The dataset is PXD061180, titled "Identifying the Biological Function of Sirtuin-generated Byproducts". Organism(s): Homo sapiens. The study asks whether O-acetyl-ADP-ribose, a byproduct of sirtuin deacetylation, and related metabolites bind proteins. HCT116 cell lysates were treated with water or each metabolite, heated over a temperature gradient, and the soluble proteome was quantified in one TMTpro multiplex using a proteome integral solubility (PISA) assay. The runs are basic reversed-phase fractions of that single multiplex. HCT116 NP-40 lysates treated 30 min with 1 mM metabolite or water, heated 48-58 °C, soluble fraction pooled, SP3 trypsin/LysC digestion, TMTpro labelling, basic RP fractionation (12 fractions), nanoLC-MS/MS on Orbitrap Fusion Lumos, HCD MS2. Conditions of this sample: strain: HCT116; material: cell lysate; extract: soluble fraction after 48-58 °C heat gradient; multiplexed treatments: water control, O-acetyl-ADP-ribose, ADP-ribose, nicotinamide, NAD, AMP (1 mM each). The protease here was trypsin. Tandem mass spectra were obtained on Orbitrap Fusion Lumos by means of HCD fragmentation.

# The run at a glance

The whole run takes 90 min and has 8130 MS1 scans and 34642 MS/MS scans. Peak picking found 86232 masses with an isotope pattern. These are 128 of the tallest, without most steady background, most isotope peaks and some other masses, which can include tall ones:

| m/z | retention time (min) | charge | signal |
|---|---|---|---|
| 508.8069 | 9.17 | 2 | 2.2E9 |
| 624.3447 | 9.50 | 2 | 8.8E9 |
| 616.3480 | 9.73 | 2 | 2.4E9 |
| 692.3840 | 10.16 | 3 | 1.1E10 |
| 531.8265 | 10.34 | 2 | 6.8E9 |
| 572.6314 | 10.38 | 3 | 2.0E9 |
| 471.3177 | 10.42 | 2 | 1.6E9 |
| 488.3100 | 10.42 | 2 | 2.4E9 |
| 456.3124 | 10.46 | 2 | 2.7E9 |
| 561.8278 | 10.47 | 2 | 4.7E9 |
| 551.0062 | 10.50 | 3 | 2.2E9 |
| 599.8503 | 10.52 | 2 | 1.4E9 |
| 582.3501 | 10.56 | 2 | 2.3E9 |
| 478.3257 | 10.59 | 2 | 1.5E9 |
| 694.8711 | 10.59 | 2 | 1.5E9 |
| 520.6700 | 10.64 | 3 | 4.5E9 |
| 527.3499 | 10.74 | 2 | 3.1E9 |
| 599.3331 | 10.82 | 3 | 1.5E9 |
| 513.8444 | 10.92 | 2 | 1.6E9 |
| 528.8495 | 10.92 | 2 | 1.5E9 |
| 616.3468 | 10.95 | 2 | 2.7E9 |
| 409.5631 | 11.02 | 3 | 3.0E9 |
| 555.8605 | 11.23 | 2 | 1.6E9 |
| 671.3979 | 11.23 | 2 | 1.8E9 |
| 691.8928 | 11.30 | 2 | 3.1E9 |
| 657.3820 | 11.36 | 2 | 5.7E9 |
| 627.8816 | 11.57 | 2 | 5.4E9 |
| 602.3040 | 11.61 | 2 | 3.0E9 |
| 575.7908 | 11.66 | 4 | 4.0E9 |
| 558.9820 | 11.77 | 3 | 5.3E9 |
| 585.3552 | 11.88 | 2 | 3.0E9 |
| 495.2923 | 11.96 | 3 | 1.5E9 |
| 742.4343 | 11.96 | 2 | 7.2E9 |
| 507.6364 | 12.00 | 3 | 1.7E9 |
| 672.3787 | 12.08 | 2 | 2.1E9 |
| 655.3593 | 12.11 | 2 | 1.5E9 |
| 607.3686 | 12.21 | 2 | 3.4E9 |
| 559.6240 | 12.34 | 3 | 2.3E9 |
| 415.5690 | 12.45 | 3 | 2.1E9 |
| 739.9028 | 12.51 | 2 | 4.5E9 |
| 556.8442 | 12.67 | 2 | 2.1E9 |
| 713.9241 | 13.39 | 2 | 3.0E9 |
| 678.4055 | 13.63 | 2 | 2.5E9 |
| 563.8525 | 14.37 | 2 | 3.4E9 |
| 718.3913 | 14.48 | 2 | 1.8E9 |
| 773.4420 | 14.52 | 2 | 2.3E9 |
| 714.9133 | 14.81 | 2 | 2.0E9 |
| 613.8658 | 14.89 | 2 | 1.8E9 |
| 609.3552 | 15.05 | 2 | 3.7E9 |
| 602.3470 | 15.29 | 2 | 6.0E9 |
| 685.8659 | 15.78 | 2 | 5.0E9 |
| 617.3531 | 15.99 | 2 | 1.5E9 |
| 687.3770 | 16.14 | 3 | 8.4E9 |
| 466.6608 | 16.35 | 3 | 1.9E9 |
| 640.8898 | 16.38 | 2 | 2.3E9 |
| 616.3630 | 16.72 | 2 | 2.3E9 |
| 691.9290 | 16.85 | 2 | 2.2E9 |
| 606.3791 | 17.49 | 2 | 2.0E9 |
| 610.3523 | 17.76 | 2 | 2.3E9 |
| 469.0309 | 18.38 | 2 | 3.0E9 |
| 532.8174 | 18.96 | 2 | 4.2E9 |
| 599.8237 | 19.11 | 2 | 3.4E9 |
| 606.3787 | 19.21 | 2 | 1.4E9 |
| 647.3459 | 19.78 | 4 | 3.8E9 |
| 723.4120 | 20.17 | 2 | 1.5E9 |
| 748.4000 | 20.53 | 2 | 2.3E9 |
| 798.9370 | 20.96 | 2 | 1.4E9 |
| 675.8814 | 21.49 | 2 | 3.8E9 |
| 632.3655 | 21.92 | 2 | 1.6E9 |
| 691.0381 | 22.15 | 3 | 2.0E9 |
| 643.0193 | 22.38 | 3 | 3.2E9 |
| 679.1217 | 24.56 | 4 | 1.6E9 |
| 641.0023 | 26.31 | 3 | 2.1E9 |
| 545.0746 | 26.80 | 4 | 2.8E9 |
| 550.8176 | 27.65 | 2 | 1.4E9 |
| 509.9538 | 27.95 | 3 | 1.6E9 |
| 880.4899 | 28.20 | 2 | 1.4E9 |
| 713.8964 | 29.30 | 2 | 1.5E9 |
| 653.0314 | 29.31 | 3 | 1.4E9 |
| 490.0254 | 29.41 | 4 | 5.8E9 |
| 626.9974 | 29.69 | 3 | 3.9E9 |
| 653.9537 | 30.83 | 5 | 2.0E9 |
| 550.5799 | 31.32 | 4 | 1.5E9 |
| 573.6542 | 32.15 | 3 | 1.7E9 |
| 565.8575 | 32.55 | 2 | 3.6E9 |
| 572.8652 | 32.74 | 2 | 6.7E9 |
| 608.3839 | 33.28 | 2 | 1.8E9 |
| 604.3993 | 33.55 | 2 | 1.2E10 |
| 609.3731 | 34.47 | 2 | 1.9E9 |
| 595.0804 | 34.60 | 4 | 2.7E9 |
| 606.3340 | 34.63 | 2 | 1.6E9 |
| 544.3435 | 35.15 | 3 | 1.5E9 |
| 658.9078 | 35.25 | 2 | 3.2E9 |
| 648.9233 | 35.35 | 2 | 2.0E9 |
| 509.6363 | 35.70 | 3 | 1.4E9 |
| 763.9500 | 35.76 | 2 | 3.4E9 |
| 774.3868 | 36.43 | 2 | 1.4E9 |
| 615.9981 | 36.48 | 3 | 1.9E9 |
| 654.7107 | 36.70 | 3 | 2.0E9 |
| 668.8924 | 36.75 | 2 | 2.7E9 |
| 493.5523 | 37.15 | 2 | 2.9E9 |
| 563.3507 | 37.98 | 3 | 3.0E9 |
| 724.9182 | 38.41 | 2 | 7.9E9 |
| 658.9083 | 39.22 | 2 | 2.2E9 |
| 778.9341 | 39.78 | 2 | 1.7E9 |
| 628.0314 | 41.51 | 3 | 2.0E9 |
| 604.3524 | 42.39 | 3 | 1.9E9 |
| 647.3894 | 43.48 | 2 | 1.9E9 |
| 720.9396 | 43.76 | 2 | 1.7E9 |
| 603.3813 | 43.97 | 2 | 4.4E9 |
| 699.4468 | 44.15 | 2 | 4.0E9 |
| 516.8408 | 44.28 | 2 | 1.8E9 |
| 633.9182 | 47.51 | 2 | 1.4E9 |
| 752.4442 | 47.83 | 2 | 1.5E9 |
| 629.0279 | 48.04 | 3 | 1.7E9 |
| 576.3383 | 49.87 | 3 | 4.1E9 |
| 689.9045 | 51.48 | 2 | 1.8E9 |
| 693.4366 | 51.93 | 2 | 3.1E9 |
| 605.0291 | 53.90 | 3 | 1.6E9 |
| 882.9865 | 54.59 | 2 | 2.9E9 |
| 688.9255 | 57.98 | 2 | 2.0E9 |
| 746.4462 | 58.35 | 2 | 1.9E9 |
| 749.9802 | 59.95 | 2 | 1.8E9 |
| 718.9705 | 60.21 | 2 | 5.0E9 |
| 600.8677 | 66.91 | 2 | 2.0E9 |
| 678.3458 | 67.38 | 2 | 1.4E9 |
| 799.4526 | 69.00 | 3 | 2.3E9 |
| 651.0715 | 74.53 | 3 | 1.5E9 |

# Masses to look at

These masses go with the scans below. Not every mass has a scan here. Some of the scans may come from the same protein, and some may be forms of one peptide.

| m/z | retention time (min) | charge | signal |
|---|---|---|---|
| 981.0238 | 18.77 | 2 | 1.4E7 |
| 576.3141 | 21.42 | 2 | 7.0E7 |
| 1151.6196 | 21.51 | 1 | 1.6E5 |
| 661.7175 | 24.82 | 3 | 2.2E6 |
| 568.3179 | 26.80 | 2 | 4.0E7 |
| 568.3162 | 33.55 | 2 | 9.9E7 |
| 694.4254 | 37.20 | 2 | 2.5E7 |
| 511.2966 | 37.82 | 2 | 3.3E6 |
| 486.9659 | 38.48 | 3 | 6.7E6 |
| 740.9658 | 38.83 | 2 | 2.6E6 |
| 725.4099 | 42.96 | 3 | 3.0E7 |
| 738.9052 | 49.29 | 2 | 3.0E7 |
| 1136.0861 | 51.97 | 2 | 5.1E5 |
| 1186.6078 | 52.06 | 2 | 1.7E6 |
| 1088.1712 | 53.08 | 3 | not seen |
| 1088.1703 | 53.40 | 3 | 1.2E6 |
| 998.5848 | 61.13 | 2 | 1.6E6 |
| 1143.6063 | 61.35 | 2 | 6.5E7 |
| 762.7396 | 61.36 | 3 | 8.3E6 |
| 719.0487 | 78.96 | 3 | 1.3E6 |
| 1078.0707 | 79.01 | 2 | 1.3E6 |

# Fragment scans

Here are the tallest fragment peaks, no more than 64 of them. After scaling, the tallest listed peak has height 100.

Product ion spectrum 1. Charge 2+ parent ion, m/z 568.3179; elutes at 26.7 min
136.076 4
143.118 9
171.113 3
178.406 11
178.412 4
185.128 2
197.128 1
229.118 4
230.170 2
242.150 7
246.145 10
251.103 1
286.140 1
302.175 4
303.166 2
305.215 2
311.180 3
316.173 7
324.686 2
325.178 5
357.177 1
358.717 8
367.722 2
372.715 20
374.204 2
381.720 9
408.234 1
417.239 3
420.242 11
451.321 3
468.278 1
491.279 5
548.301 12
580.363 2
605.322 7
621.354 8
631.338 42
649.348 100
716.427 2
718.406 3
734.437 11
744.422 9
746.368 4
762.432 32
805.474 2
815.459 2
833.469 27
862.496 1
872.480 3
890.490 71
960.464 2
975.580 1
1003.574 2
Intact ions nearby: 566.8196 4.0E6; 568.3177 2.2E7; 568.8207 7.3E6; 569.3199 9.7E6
Top candidate: [TMTpro]-DAGTIAGLN (very strong, 99%)
Peak assignments: 143.118: GL-CO internal; 171.113: GL internal; 185.128: IA internal; 229.118: y_2-NH3; 242.150: IAG internal; 246.145: y_2; 286.140: y_3-NH3; 303.166: y_3; 305.215: intact tag; 357.177: y_4-NH3; 374.204: y_4; 420.242: b_1; 491.279: b_2; 548.301: b_3; 621.354: a_4; 631.338: b_4-H2O; 649.348: b_4; 734.437: a_5; 744.422: b_5-H2O; 762.432: b_5; 805.474: a_6; 815.459: b_6-H2O; 833.469: b_6; 862.496: a_7; 872.480: b_7-H2O; 890.490: b_7; 975.580: a_8; 1003.574: b_8

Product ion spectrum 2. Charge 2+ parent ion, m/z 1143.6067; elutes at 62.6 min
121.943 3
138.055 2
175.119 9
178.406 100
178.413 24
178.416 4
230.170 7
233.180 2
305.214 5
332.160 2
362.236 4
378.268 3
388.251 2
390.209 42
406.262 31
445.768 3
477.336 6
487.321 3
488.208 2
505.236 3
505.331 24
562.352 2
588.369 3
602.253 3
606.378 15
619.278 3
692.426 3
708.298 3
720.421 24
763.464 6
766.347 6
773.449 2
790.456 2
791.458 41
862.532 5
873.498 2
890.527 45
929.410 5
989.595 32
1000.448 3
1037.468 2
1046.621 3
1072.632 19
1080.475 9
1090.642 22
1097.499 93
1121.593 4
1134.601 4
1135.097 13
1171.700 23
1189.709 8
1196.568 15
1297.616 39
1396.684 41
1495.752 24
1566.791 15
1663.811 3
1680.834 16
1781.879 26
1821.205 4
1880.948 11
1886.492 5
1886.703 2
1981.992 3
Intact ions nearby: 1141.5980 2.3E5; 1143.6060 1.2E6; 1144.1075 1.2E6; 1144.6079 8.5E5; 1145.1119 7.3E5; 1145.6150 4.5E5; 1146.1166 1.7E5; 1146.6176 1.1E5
Top candidate: [TMTpro]-TVTNAVVTVPAYFNDSQR (very strong, 99%)
Peak assignments: 175.119: y_1; 305.214: intact tag; 332.160: PAY internal; 378.268: a_1; 390.209: y_3; 406.262: b_1; 477.336: a_2; 487.321: b_2-H2O; 488.208: y_4-NH3; 505.236: y_4; 505.331: b_2; 588.369: b_3-H2O; 602.253: y_5-NH3; 606.378: b_3; 619.278: y_5; 692.426: a_4; 708.298: PAYFND internal; 720.421: b_4; 763.464: a_5; 766.347: y_6; 773.449: b_5-H2O; 791.458: b_5; 862.532: a_6; 873.498: b_6-NH3; 890.527: b_6; 929.410: y_7; 989.595: b_7; 1000.448: y_8; 1072.632: b_8-H2O; 1080.475: y_9-NH3; 1090.642: b_8; 1097.499: y_9; 1134.601: prec-H2O²⁺; 1135.097: prec-NH3²⁺; 1171.700: b_9-H2O; 1189.709: b_9; 1196.568: y_10; 1297.616: y_11; 1396.684: y_12; 1495.752: y_13; 1566.791: y_14; 1663.811: y_15-NH3; 1680.834: y_15; 1781.879: y_16; 1880.948: y_17

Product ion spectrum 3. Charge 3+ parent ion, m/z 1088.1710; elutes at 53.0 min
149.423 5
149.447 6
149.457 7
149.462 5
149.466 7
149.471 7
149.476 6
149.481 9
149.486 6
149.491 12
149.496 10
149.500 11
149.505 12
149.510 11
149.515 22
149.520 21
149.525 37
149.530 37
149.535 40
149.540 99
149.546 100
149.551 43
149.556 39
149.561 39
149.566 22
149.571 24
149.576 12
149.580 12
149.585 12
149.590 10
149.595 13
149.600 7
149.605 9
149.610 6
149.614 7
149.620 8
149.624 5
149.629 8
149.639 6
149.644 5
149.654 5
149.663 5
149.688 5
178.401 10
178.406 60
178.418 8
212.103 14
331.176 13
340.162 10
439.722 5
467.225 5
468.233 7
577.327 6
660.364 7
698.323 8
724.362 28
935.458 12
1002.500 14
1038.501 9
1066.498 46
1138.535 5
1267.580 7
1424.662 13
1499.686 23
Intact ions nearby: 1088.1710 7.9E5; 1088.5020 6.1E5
Top candidate: [TMTpro]-SAGGM[Oxidation]PGGMPGGFPGGGAPPSGGASSGPTIEEVD (weak, 60%)
Peak assignments: 577.327: b_4; 660.364: b_5-CH4SO; 724.362: b_5; 935.458: b_8; 1002.500: b_9-CH4SO; 1038.501: a_9; 1066.498: b_9; 1424.662: b_13; 1499.686: y_16

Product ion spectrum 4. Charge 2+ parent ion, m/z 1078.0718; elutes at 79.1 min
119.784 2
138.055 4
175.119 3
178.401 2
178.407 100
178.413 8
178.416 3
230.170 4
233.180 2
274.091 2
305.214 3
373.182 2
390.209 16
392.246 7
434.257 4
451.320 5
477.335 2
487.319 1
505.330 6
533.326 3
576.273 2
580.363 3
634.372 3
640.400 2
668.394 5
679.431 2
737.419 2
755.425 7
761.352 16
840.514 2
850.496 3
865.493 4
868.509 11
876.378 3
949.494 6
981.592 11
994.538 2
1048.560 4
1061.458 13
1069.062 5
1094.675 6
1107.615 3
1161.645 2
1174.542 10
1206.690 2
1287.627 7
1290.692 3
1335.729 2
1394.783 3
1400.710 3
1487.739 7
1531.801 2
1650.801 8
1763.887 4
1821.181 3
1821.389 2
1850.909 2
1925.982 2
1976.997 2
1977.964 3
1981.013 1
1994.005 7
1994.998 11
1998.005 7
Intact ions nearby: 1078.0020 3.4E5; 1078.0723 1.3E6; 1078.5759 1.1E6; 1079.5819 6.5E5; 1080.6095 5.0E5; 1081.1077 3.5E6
Top candidate: [TMTpro]-SIYSLILGQDNAADQSR (very strong, 99%)
Peak assignments: 175.119: y_1; 305.214: intact tag; 373.182: y_3-NH3; 390.209: y_3; 392.246: b_1; 477.335: a_2; 487.319: b_2-H2O; 505.330: b_2; 576.273: y_5; 640.400: a_3; 668.394: b_3; 737.419: b_4-H2O; 755.425: b_4; 761.352: y_7; 840.514: a_5; 850.496: b_5-H2O; 868.509: b_5; 876.378: y_8; 981.592: b_6; 1061.458: y_10; 1069.062: prec-H2O²⁺; 1094.675: b_7; 1174.542: y_11; 1287.627: y_12; 1394.783: b_10; 1400.710: y_13; 1487.739: y_14; 1650.801: y_15; 1763.887: y_16; 1981.013: b_16

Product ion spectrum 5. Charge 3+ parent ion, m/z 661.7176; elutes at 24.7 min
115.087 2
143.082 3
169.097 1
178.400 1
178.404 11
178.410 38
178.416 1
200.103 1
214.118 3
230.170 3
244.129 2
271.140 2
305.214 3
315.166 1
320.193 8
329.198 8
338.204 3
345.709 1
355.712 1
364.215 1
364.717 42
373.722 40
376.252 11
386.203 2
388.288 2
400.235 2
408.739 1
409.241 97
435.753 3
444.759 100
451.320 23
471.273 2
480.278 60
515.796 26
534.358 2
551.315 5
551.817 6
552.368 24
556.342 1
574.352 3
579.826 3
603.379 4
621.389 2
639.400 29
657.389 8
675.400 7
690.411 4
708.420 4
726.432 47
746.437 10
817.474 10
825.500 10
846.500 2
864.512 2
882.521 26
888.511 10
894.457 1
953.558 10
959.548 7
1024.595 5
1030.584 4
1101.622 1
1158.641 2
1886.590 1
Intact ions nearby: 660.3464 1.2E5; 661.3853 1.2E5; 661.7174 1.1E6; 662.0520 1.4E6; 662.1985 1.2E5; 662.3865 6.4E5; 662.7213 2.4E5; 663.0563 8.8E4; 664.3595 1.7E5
Top candidate: [TMTpro]-APTTAAAAAAGVSSTK[TMTpro] (very strong, 99%)
Peak assignments: 200.103: AAG internal; 214.118: AAA internal; 244.129: TAA internal; 271.140: AAAG internal; 305.214: intact tag; 315.166: TAAA internal; 376.252: b_1; 451.320: y_1; 534.358: y_2-H2O; 552.368: y_2; 556.342: b_3-H2O; 574.352: b_3; 621.389: y_3-H2O; 639.400: y_3; 657.389: b_4-H2O; 675.400: b_4; 708.420: y_4-H2O; 726.432: y_4; 746.437: b_5; 817.474: b_6; 825.500: y_5; 864.512: y_6-H2O; 882.521: y_6; 888.511: b_7; 953.558: y_7; 959.548: b_8; 1024.595: y_8; 1030.584: b_9; 1101.622: b_10; 1158.641: b_11

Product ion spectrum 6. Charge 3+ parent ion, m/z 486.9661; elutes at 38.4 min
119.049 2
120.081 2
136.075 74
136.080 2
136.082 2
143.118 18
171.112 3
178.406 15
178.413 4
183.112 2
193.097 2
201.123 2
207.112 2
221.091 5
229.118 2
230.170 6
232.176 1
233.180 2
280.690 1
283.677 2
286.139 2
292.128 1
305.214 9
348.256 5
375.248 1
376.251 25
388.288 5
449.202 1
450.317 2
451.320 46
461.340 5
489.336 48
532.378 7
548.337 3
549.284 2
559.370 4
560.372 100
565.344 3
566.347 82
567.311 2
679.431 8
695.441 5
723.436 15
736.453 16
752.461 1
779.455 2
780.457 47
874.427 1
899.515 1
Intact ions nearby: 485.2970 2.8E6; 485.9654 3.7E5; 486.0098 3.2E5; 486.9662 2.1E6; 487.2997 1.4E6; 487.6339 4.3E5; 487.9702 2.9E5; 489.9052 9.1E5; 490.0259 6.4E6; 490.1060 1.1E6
Top candidate: [TMTpro]-ALAYGLDK[TMTpro] (weak, 50%) or [TMTpro]-AIAYGLDK[TMTpro] (weak, 50%)
The sequence fits with Ile and with Leu.
Peak assignments (best match): 136.075: imm Y; 143.118: GL-CO internal; 171.112: GL internal; 193.097: YG-CO internal; 201.123: LD-CO internal; 221.091: YG internal; 229.118: LD internal; 283.677: y_2²⁺; 286.139: GLD internal; 292.128: AYG internal; 305.214: intact tag; 348.256: a_1; 376.251: b_1; 449.202: YGLD internal; 451.320: y_1; 461.340: a_2; 489.336: b_2; 532.378: a_3; 548.337: y_2-H2O; 560.372: b_3; 566.347: y_2; 679.431: y_3; 695.441: a_4; 723.436: b_4; 736.453: y_4; 752.461: a_5; 780.457: b_5; 899.515: y_5

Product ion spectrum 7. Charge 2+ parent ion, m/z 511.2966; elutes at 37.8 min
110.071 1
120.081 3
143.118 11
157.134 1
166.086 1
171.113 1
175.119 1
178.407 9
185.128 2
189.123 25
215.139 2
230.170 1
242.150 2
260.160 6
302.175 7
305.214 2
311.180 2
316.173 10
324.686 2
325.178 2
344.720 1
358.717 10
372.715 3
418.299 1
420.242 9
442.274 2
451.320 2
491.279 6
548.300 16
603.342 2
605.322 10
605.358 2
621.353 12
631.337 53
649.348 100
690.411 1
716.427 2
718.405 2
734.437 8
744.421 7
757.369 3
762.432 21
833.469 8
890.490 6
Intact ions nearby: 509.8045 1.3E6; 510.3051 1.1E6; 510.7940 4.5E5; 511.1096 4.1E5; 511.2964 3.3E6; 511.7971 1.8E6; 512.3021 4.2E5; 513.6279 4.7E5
Against scan 1, this peptide measures about 114.04 Da lighter. Shared peaks include scan 1's b_1, b_2, b_3, b_4, b_5, b_6 and b_7. Shifted by that mass: scan 1's y_3 to 189.123 (y_2 here), y_4 to 260.160 (y_3 here).
Top candidate: [TMTpro]-DAGTIAGL (very strong, 99%)
Peak assignments: 157.134: IA-CO internal; 171.113: y_2-H2O; 185.128: IA internal; 189.123: y_2; 215.139: TI internal; 242.150: y_3-H2O; 260.160: y_3; 305.214: intact tag; 420.242: b_1; 491.279: b_2; 548.300: b_3; 621.353: a_4; 631.337: b_4-H2O; 649.348: b_4; 734.437: a_5; 744.421: b_5-H2O; 762.432: b_5; 833.469: b_6; 890.490: b_7

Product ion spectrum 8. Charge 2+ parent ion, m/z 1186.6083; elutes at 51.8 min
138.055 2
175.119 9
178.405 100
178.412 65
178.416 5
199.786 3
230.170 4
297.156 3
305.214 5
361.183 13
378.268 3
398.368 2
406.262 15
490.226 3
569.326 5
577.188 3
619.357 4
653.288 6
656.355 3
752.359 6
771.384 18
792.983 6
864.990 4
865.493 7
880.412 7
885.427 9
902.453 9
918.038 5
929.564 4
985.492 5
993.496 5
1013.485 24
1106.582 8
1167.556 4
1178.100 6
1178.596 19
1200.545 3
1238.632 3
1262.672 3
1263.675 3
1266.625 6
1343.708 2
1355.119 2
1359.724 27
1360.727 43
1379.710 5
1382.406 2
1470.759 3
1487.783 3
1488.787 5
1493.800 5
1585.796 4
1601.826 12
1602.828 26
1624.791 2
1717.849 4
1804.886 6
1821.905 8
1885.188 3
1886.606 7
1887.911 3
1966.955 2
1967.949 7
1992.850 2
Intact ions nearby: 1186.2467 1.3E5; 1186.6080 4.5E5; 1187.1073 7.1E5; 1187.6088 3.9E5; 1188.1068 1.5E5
Top candidate: [TMTpro]-TYSDNQPGVLIQVYEGER (very strong, 99%)
Peak assignments: 175.119: y_1; 305.214: intact tag; 361.183: y_3; 378.268: a_1; 406.262: b_1; 490.226: y_4; 569.326: b_2; 653.288: y_5; 656.355: b_3; 752.359: y_6; 771.384: b_4; 880.412: y_7; 885.427: b_5; 902.453: y_16²⁺; 985.492: a_6; 993.496: y_8; 1013.485: b_6; 1106.582: y_9; 1167.556: b_8; 1178.100: prec-NH3²⁺; 1238.632: a_9; 1262.672: y_11; 1263.675: y_11 iso1; 1266.625: b_9; 1359.724: y_12; 1360.727: y_12 iso1; 1379.710: b_10; 1470.759: y_13-NH3; 1487.783: y_13; 1488.787: y_13 iso1; 1601.826: y_14; 1602.828: b_12-H2O; 1966.955: y_17

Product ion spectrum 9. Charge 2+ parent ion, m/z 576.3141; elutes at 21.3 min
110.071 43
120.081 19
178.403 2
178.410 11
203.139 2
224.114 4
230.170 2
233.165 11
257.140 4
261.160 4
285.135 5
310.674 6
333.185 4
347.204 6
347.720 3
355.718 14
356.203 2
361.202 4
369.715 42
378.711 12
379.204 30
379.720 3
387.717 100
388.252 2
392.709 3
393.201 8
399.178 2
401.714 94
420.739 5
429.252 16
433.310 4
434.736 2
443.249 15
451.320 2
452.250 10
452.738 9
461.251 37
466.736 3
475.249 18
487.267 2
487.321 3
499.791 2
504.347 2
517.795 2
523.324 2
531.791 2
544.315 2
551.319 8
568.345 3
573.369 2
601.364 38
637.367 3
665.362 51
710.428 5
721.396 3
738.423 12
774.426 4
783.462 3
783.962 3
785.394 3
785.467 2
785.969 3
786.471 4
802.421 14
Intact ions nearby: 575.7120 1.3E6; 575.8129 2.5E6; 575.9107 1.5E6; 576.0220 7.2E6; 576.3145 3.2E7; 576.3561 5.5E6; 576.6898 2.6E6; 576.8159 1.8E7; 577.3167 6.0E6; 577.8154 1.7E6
Top candidate: [TMTpro]-M[Oxidation]VNHFIA (very strong, 98%)
Peak assignments: 110.071: imm H; 120.081: imm F; 203.139: y_2; 392.709: b_4-H2O²⁺; 393.201: b_4-NH3²⁺; 399.178: NHF internal; 401.714: b_4²⁺; 452.250: b_1; 466.736: b_5-NH3²⁺; 475.249: b_5²⁺; 487.267: y_4; 487.321: b_2-CH4SO; 523.324: a_2; 531.791: b_6²⁺; 544.315: prec-CH4SO²⁺; 551.319: b_2; 601.364: b_3-CH4SO; 637.367: a_3; 665.362: b_3; 738.423: b_4-CH4SO; 774.426: a_4; 785.394: b_4-NH3; 802.421: b_4

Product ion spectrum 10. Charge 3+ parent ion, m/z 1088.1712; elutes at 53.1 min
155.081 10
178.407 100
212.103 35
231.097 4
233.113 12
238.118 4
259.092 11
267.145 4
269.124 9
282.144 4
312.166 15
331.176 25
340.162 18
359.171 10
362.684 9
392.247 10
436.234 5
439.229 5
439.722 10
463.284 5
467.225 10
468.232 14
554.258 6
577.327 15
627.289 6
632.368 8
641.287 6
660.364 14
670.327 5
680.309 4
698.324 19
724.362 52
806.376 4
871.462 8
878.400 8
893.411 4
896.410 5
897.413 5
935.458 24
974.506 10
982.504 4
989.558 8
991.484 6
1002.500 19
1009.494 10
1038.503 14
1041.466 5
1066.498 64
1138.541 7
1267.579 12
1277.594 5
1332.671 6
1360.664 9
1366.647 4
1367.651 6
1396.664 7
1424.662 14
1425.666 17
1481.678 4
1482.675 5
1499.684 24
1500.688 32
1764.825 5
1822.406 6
Top candidate: [TMTpro]-SAGGM[Oxidation]PGGMPGGFPGGGAPPSGGASSGPTIEEVD (strong, 90%)
Peak assignments: 212.103: PGG internal; 233.113: y_2; 269.124: PGGG internal; 282.144: PPS internal; 340.162: PGGGA internal; 359.171: PGGF internal; 392.247: b_1; 463.284: b_2; 467.225: PPSGGA internal; 577.327: b_4; 660.364: b_5-CH4SO; 724.362: b_5; 871.462: b_8-CH4SO; 935.458: b_8; 1002.500: b_9-CH4SO; 1038.503: a_9; 1066.498: b_9; 1277.594: b_12; 1360.664: b_13-CH4SO; 1396.664: a_13; 1424.662: b_13; 1425.666: b_13 iso1; 1481.678: y_16-H2O; 1482.675: y_16-H2O iso1; 1499.684: y_16; 1500.688: y_16 iso1

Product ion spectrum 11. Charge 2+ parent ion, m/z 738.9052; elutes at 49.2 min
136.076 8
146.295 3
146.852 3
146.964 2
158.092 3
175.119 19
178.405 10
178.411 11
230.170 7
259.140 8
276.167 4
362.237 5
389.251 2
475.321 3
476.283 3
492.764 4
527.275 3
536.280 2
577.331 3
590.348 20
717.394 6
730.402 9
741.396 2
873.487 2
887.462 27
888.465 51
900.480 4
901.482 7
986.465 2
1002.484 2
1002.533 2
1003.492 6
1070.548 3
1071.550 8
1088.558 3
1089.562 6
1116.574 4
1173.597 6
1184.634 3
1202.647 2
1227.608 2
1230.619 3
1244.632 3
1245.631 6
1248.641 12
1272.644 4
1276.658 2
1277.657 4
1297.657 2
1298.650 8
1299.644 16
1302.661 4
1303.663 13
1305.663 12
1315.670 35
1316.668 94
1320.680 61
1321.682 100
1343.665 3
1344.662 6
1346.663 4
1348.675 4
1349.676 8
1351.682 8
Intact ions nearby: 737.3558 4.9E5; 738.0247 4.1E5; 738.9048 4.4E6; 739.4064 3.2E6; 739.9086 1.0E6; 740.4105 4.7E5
Top candidate: [TMTpro]-GIDFYTSITR (very strong, 99%)
Peak assignments: 136.076: imm Y; 158.092: y_1-NH3; 175.119: y_1; 259.140: y_2-NH3; 276.167: y_2; 362.237: b_1; 389.251: y_3; 475.321: b_2; 476.283: y_4; 577.331: y_5; 590.348: b_3; 887.462: y_7; 900.480: b_5; 1002.484: y_8; 1070.548: b_7-H2O; 1088.558: b_7

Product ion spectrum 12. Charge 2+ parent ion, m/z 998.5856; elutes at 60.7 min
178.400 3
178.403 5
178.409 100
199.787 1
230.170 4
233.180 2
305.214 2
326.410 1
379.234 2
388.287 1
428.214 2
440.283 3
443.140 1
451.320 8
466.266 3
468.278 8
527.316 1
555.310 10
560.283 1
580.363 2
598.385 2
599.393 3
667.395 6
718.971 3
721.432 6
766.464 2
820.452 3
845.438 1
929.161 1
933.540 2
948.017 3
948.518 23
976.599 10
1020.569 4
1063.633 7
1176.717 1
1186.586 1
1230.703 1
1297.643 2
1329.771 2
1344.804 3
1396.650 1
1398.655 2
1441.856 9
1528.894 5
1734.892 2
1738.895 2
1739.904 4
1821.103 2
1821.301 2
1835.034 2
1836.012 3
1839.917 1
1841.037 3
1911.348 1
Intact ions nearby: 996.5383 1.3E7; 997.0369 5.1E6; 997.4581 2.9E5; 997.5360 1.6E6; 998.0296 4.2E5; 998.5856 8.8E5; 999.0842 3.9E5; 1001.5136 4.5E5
Top candidate: [TMTpro]-YSPPAISPLVSEK[TMTpro] (very strong, 99%)
Peak assignments: 305.214: intact tag; 379.234: PPAI internal; 440.283: a_1; 451.320: y_1; 466.266: PPAIS internal; 468.278: b_1; 527.316: a_2; 555.310: b_2; 580.363: y_2; 667.395: y_3; 721.432: y_11²⁺; 766.464: y_4; 820.452: b_5; 933.540: b_6; 976.599: y_6; 1020.569: b_7; 1063.633: y_7; 1176.717: y_8; 1230.703: b_9; 1329.771: b_10; 1344.804: y_10; 1441.856: y_11; 1528.894: y_12

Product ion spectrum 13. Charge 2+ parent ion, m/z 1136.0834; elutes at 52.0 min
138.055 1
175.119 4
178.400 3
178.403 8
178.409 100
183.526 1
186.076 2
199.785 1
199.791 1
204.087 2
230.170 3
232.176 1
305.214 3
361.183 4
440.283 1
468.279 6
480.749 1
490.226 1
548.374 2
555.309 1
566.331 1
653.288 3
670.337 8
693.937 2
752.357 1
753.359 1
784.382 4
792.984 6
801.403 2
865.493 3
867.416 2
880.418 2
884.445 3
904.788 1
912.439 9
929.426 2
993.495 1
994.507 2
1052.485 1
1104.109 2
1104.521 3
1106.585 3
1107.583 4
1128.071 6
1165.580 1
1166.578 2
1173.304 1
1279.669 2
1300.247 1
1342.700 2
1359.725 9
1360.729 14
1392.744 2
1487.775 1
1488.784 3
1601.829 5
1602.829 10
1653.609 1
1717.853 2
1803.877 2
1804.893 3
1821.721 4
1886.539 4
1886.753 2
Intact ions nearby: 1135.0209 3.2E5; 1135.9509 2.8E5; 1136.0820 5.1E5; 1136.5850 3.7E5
Against scan 8, the neutral mass is about 101.05 Da lighter. The peaks in common include scan 8's y_5, y_6, y_7, y_8, y_9, y_12, y_13 and y_14. Moved by the same mass: scan 8's b_2 to 468.279 (b_1 here), b_3 to 555.309 (b_2 here), b_4 to 670.337 (b_3 here), b_5 to 784.382 (b_4 here), b_6 to 912.439 (b_5 here).
Top candidate: [TMTpro]-YSDNQPGVLIQVYEGER (very strong, 99%)
Peak assignments: 175.119: y_1; 305.214: intact tag; 361.183: y_3; 440.283: a_1; 468.279: b_1; 490.226: y_4; 555.309: b_2; 653.288: y_5; 670.337: b_3; 752.357: y_6; 784.382: b_4; 880.418: y_7; 884.445: a_5; 912.439: b_5; 993.495: y_8; 1106.585: y_9; 1107.583: y_9 iso1; 1165.580: b_8; 1166.578: b_8 iso1; 1342.700: y_12-NH3; 1359.725: y_12; 1360.729: y_12 iso1; 1487.775: y_13; 1601.829: y_14; 1803.877: y_16; 1804.893: y_16 iso1

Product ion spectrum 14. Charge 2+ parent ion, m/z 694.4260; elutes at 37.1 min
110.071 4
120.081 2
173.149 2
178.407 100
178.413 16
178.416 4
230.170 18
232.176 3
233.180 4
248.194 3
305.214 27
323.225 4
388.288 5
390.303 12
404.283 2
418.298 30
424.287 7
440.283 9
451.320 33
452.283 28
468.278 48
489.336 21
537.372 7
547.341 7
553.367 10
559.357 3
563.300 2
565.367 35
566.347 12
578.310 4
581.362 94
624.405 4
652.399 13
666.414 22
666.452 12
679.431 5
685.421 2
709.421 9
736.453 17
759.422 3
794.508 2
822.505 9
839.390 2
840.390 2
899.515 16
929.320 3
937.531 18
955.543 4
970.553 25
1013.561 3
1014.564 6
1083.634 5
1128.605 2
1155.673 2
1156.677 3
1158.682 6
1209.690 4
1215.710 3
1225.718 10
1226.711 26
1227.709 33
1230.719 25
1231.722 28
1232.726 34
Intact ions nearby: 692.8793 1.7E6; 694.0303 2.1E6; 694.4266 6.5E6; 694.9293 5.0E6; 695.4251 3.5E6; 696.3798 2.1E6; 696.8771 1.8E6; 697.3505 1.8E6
Top candidate: [TMTpro]-LAYGLDK[TMTpro] (weak, 50%) or [TMTpro]-IAYGLDK[TMTpro] (weak, 50%)
The sequence fits with Ile and with Leu.
Peak assignments (best match): 305.214: intact tag; 390.303: a_1; 418.298: b_1; 451.320: y_1; 489.336: b_2; 566.347: y_2; 624.405: a_3; 652.399: b_3; 679.431: y_3; 685.421: prec-H2O²⁺; 709.421: b_4; 736.453: y_4; 794.508: a_5; 822.505: b_5; 899.515: y_5; 937.531: b_6; 970.553: y_6

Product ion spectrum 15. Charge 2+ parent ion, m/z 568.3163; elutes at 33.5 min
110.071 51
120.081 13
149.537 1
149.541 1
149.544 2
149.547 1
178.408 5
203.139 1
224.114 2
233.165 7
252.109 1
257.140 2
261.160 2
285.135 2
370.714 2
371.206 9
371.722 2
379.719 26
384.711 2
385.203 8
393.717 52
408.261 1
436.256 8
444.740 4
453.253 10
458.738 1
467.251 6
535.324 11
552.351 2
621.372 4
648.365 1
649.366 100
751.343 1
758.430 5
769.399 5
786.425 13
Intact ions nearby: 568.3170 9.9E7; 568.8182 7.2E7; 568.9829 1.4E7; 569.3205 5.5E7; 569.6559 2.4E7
Compared with scan 9, this peptide measures about 16.00 Da lighter. Recurring here: that scan's y_2. Moved by the same mass, divided by the ion's charge: scan 9's b_1 to 436.256, b_2 to 535.324, b_3 to 649.366, b_4 to 786.425, b_4²⁺ to 393.717.
Top candidate: [TMTpro]-MVNHFIA (strong, 90%)
Peak assignments: 110.071: imm H; 120.081: imm F; 203.139: y_2; 224.114: NH-CO internal; 233.165: FI-CO internal; 252.109: NH internal; 257.140: HF-CO internal; 261.160: FI internal; 285.135: HF internal; 384.711: b_4-H2O²⁺; 385.203: b_4-NH3²⁺; 393.717: b_4²⁺; 408.261: a_1; 436.256: b_1; 458.738: b_5-NH3²⁺; 467.251: b_5²⁺; 535.324: b_2; 621.372: a_3; 649.366: b_3; 758.430: a_4; 769.399: b_4-NH3; 786.425: b_4

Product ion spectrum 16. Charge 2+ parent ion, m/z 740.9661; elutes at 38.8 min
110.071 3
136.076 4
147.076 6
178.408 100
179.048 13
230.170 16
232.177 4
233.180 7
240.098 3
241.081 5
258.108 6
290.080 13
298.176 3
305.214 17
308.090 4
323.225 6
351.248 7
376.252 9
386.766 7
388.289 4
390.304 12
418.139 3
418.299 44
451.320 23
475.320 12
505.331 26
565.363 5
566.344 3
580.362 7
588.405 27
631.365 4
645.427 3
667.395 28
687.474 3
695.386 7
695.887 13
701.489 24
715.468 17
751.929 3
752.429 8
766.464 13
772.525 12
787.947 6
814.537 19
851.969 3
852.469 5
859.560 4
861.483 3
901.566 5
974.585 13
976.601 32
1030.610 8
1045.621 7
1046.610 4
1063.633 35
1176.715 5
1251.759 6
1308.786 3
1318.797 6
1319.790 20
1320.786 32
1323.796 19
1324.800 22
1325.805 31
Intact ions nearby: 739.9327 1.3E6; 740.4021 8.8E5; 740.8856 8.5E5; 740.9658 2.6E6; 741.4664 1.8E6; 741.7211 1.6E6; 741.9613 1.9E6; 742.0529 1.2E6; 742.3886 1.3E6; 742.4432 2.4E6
Against scan 12, the neutral mass is about 515.24 Da lighter. The peaks in common include scan 12's y_1, y_2, y_3, y_4, y_6 and y_7. Shifted by that mass: scan 12's b_6 to 418.299 (b_1 here), b_7 to 505.331 (b_2 here), b_9 to 715.468 (b_4 here), b_10 to 814.537 (b_5 here).
Top candidate: [TMTpro]-ISPLVSEK[TMTpro] (very strong, 99%)
Peak assignments: 298.176: SPL internal; 305.214: intact tag; 390.304: a_1; 418.299: b_1; 451.320: y_1; 505.331: b_2; 580.362: y_2; 667.395: y_3; 687.474: a_4; 715.468: b_4; 766.464: y_4; 814.537: b_5; 901.566: b_6; 976.601: y_6; 1030.610: b_7; 1045.621: y_7-H2O; 1046.610: y_7-NH3; 1063.633: y_7

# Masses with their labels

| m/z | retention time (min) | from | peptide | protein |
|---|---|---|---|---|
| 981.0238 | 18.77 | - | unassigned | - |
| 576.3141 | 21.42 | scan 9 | [TMTpro]-M[Oxidation]VNHFIA | HSPA8 |
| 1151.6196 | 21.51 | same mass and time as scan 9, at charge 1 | [TMTpro]-M[Oxidation]VNHFIA | HSPA8 |
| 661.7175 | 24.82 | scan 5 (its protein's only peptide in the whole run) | [TMTpro]-APTTAAAAAAGVSSTK[TMTpro] | MAGEB2 (rests on one peptide) |
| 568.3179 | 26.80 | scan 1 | [TMTpro]-DAGTIAGLN | HSPA8 (or a close relative) |
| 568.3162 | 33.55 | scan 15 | [TMTpro]-MVNHFIA | HSPA8 |
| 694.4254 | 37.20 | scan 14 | [TMTpro]-LAYGLDK[TMTpro] (I or L uncertain) | HSPA8 (or a close relative) |
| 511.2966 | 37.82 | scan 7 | [TMTpro]-DAGTIAGL | HSPA8 (or a close relative) |
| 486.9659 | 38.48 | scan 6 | [TMTpro]-ALAYGLDK[TMTpro] (I or L uncertain) | HSPA8 (or a close relative) |
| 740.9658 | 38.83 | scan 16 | [TMTpro]-ISPLVSEK[TMTpro] | USP10 |
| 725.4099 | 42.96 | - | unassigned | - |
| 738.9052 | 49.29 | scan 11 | [TMTpro]-GIDFYTSITR | HSPA8 (or a close relative) |
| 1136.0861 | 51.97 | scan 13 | [TMTpro]-YSDNQPGVLIQVYEGER | HSPA8 (or a close relative) |
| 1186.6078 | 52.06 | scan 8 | [TMTpro]-TYSDNQPGVLIQVYEGER | HSPA8 (or a close relative) |
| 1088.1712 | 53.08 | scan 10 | [TMTpro]-SAGGM[Oxidation]PGGMPGGFPGGGAPPSGGASSGPTIEEVD | HSPA8 |
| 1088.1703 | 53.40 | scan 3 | [TMTpro]-SAGGM[Oxidation]PGGMPGGFPGGGAPPSGGASSGPTIEEVD (uncertain) | HSPA8, if the peptide is right |
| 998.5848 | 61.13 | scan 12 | [TMTpro]-YSPPAISPLVSEK[TMTpro] | USP10 |
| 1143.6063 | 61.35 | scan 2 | [TMTpro]-TVTNAVVTVPAYFNDSQR | HSPA8 |
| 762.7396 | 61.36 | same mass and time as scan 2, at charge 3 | [TMTpro]-TVTNAVVTVPAYFNDSQR | HSPA8 |
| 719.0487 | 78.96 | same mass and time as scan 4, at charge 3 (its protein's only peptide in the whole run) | [TMTpro]-SIYSLILGQDNAADQSR | EMC3 (rests on one peptide) |
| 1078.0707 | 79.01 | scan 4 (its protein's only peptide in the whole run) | [TMTpro]-SIYSLILGQDNAADQSR | EMC3 (rests on one peptide) |

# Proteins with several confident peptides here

- Scans 1, 2, 6, 7, 8, 9, 10, 11, 13, 14 and 15: 10 peptides of Heat shock cognate 71 kDa protein (HSPA8, P11142). These scans cover residues 138-155, 160-168, 180-187, 237-243, 290-299, 430-447 and 613-646 of its 646 residues. 7 of the peptides could also come from a close relative. Scan 3 may belong here too.
- Scans 12 and 16: 2 peptides of Ubiquitin carboxyl-terminal hydrolase 10 (USP10, Q14694). These scans cover residues 364-376 of its 798 residues.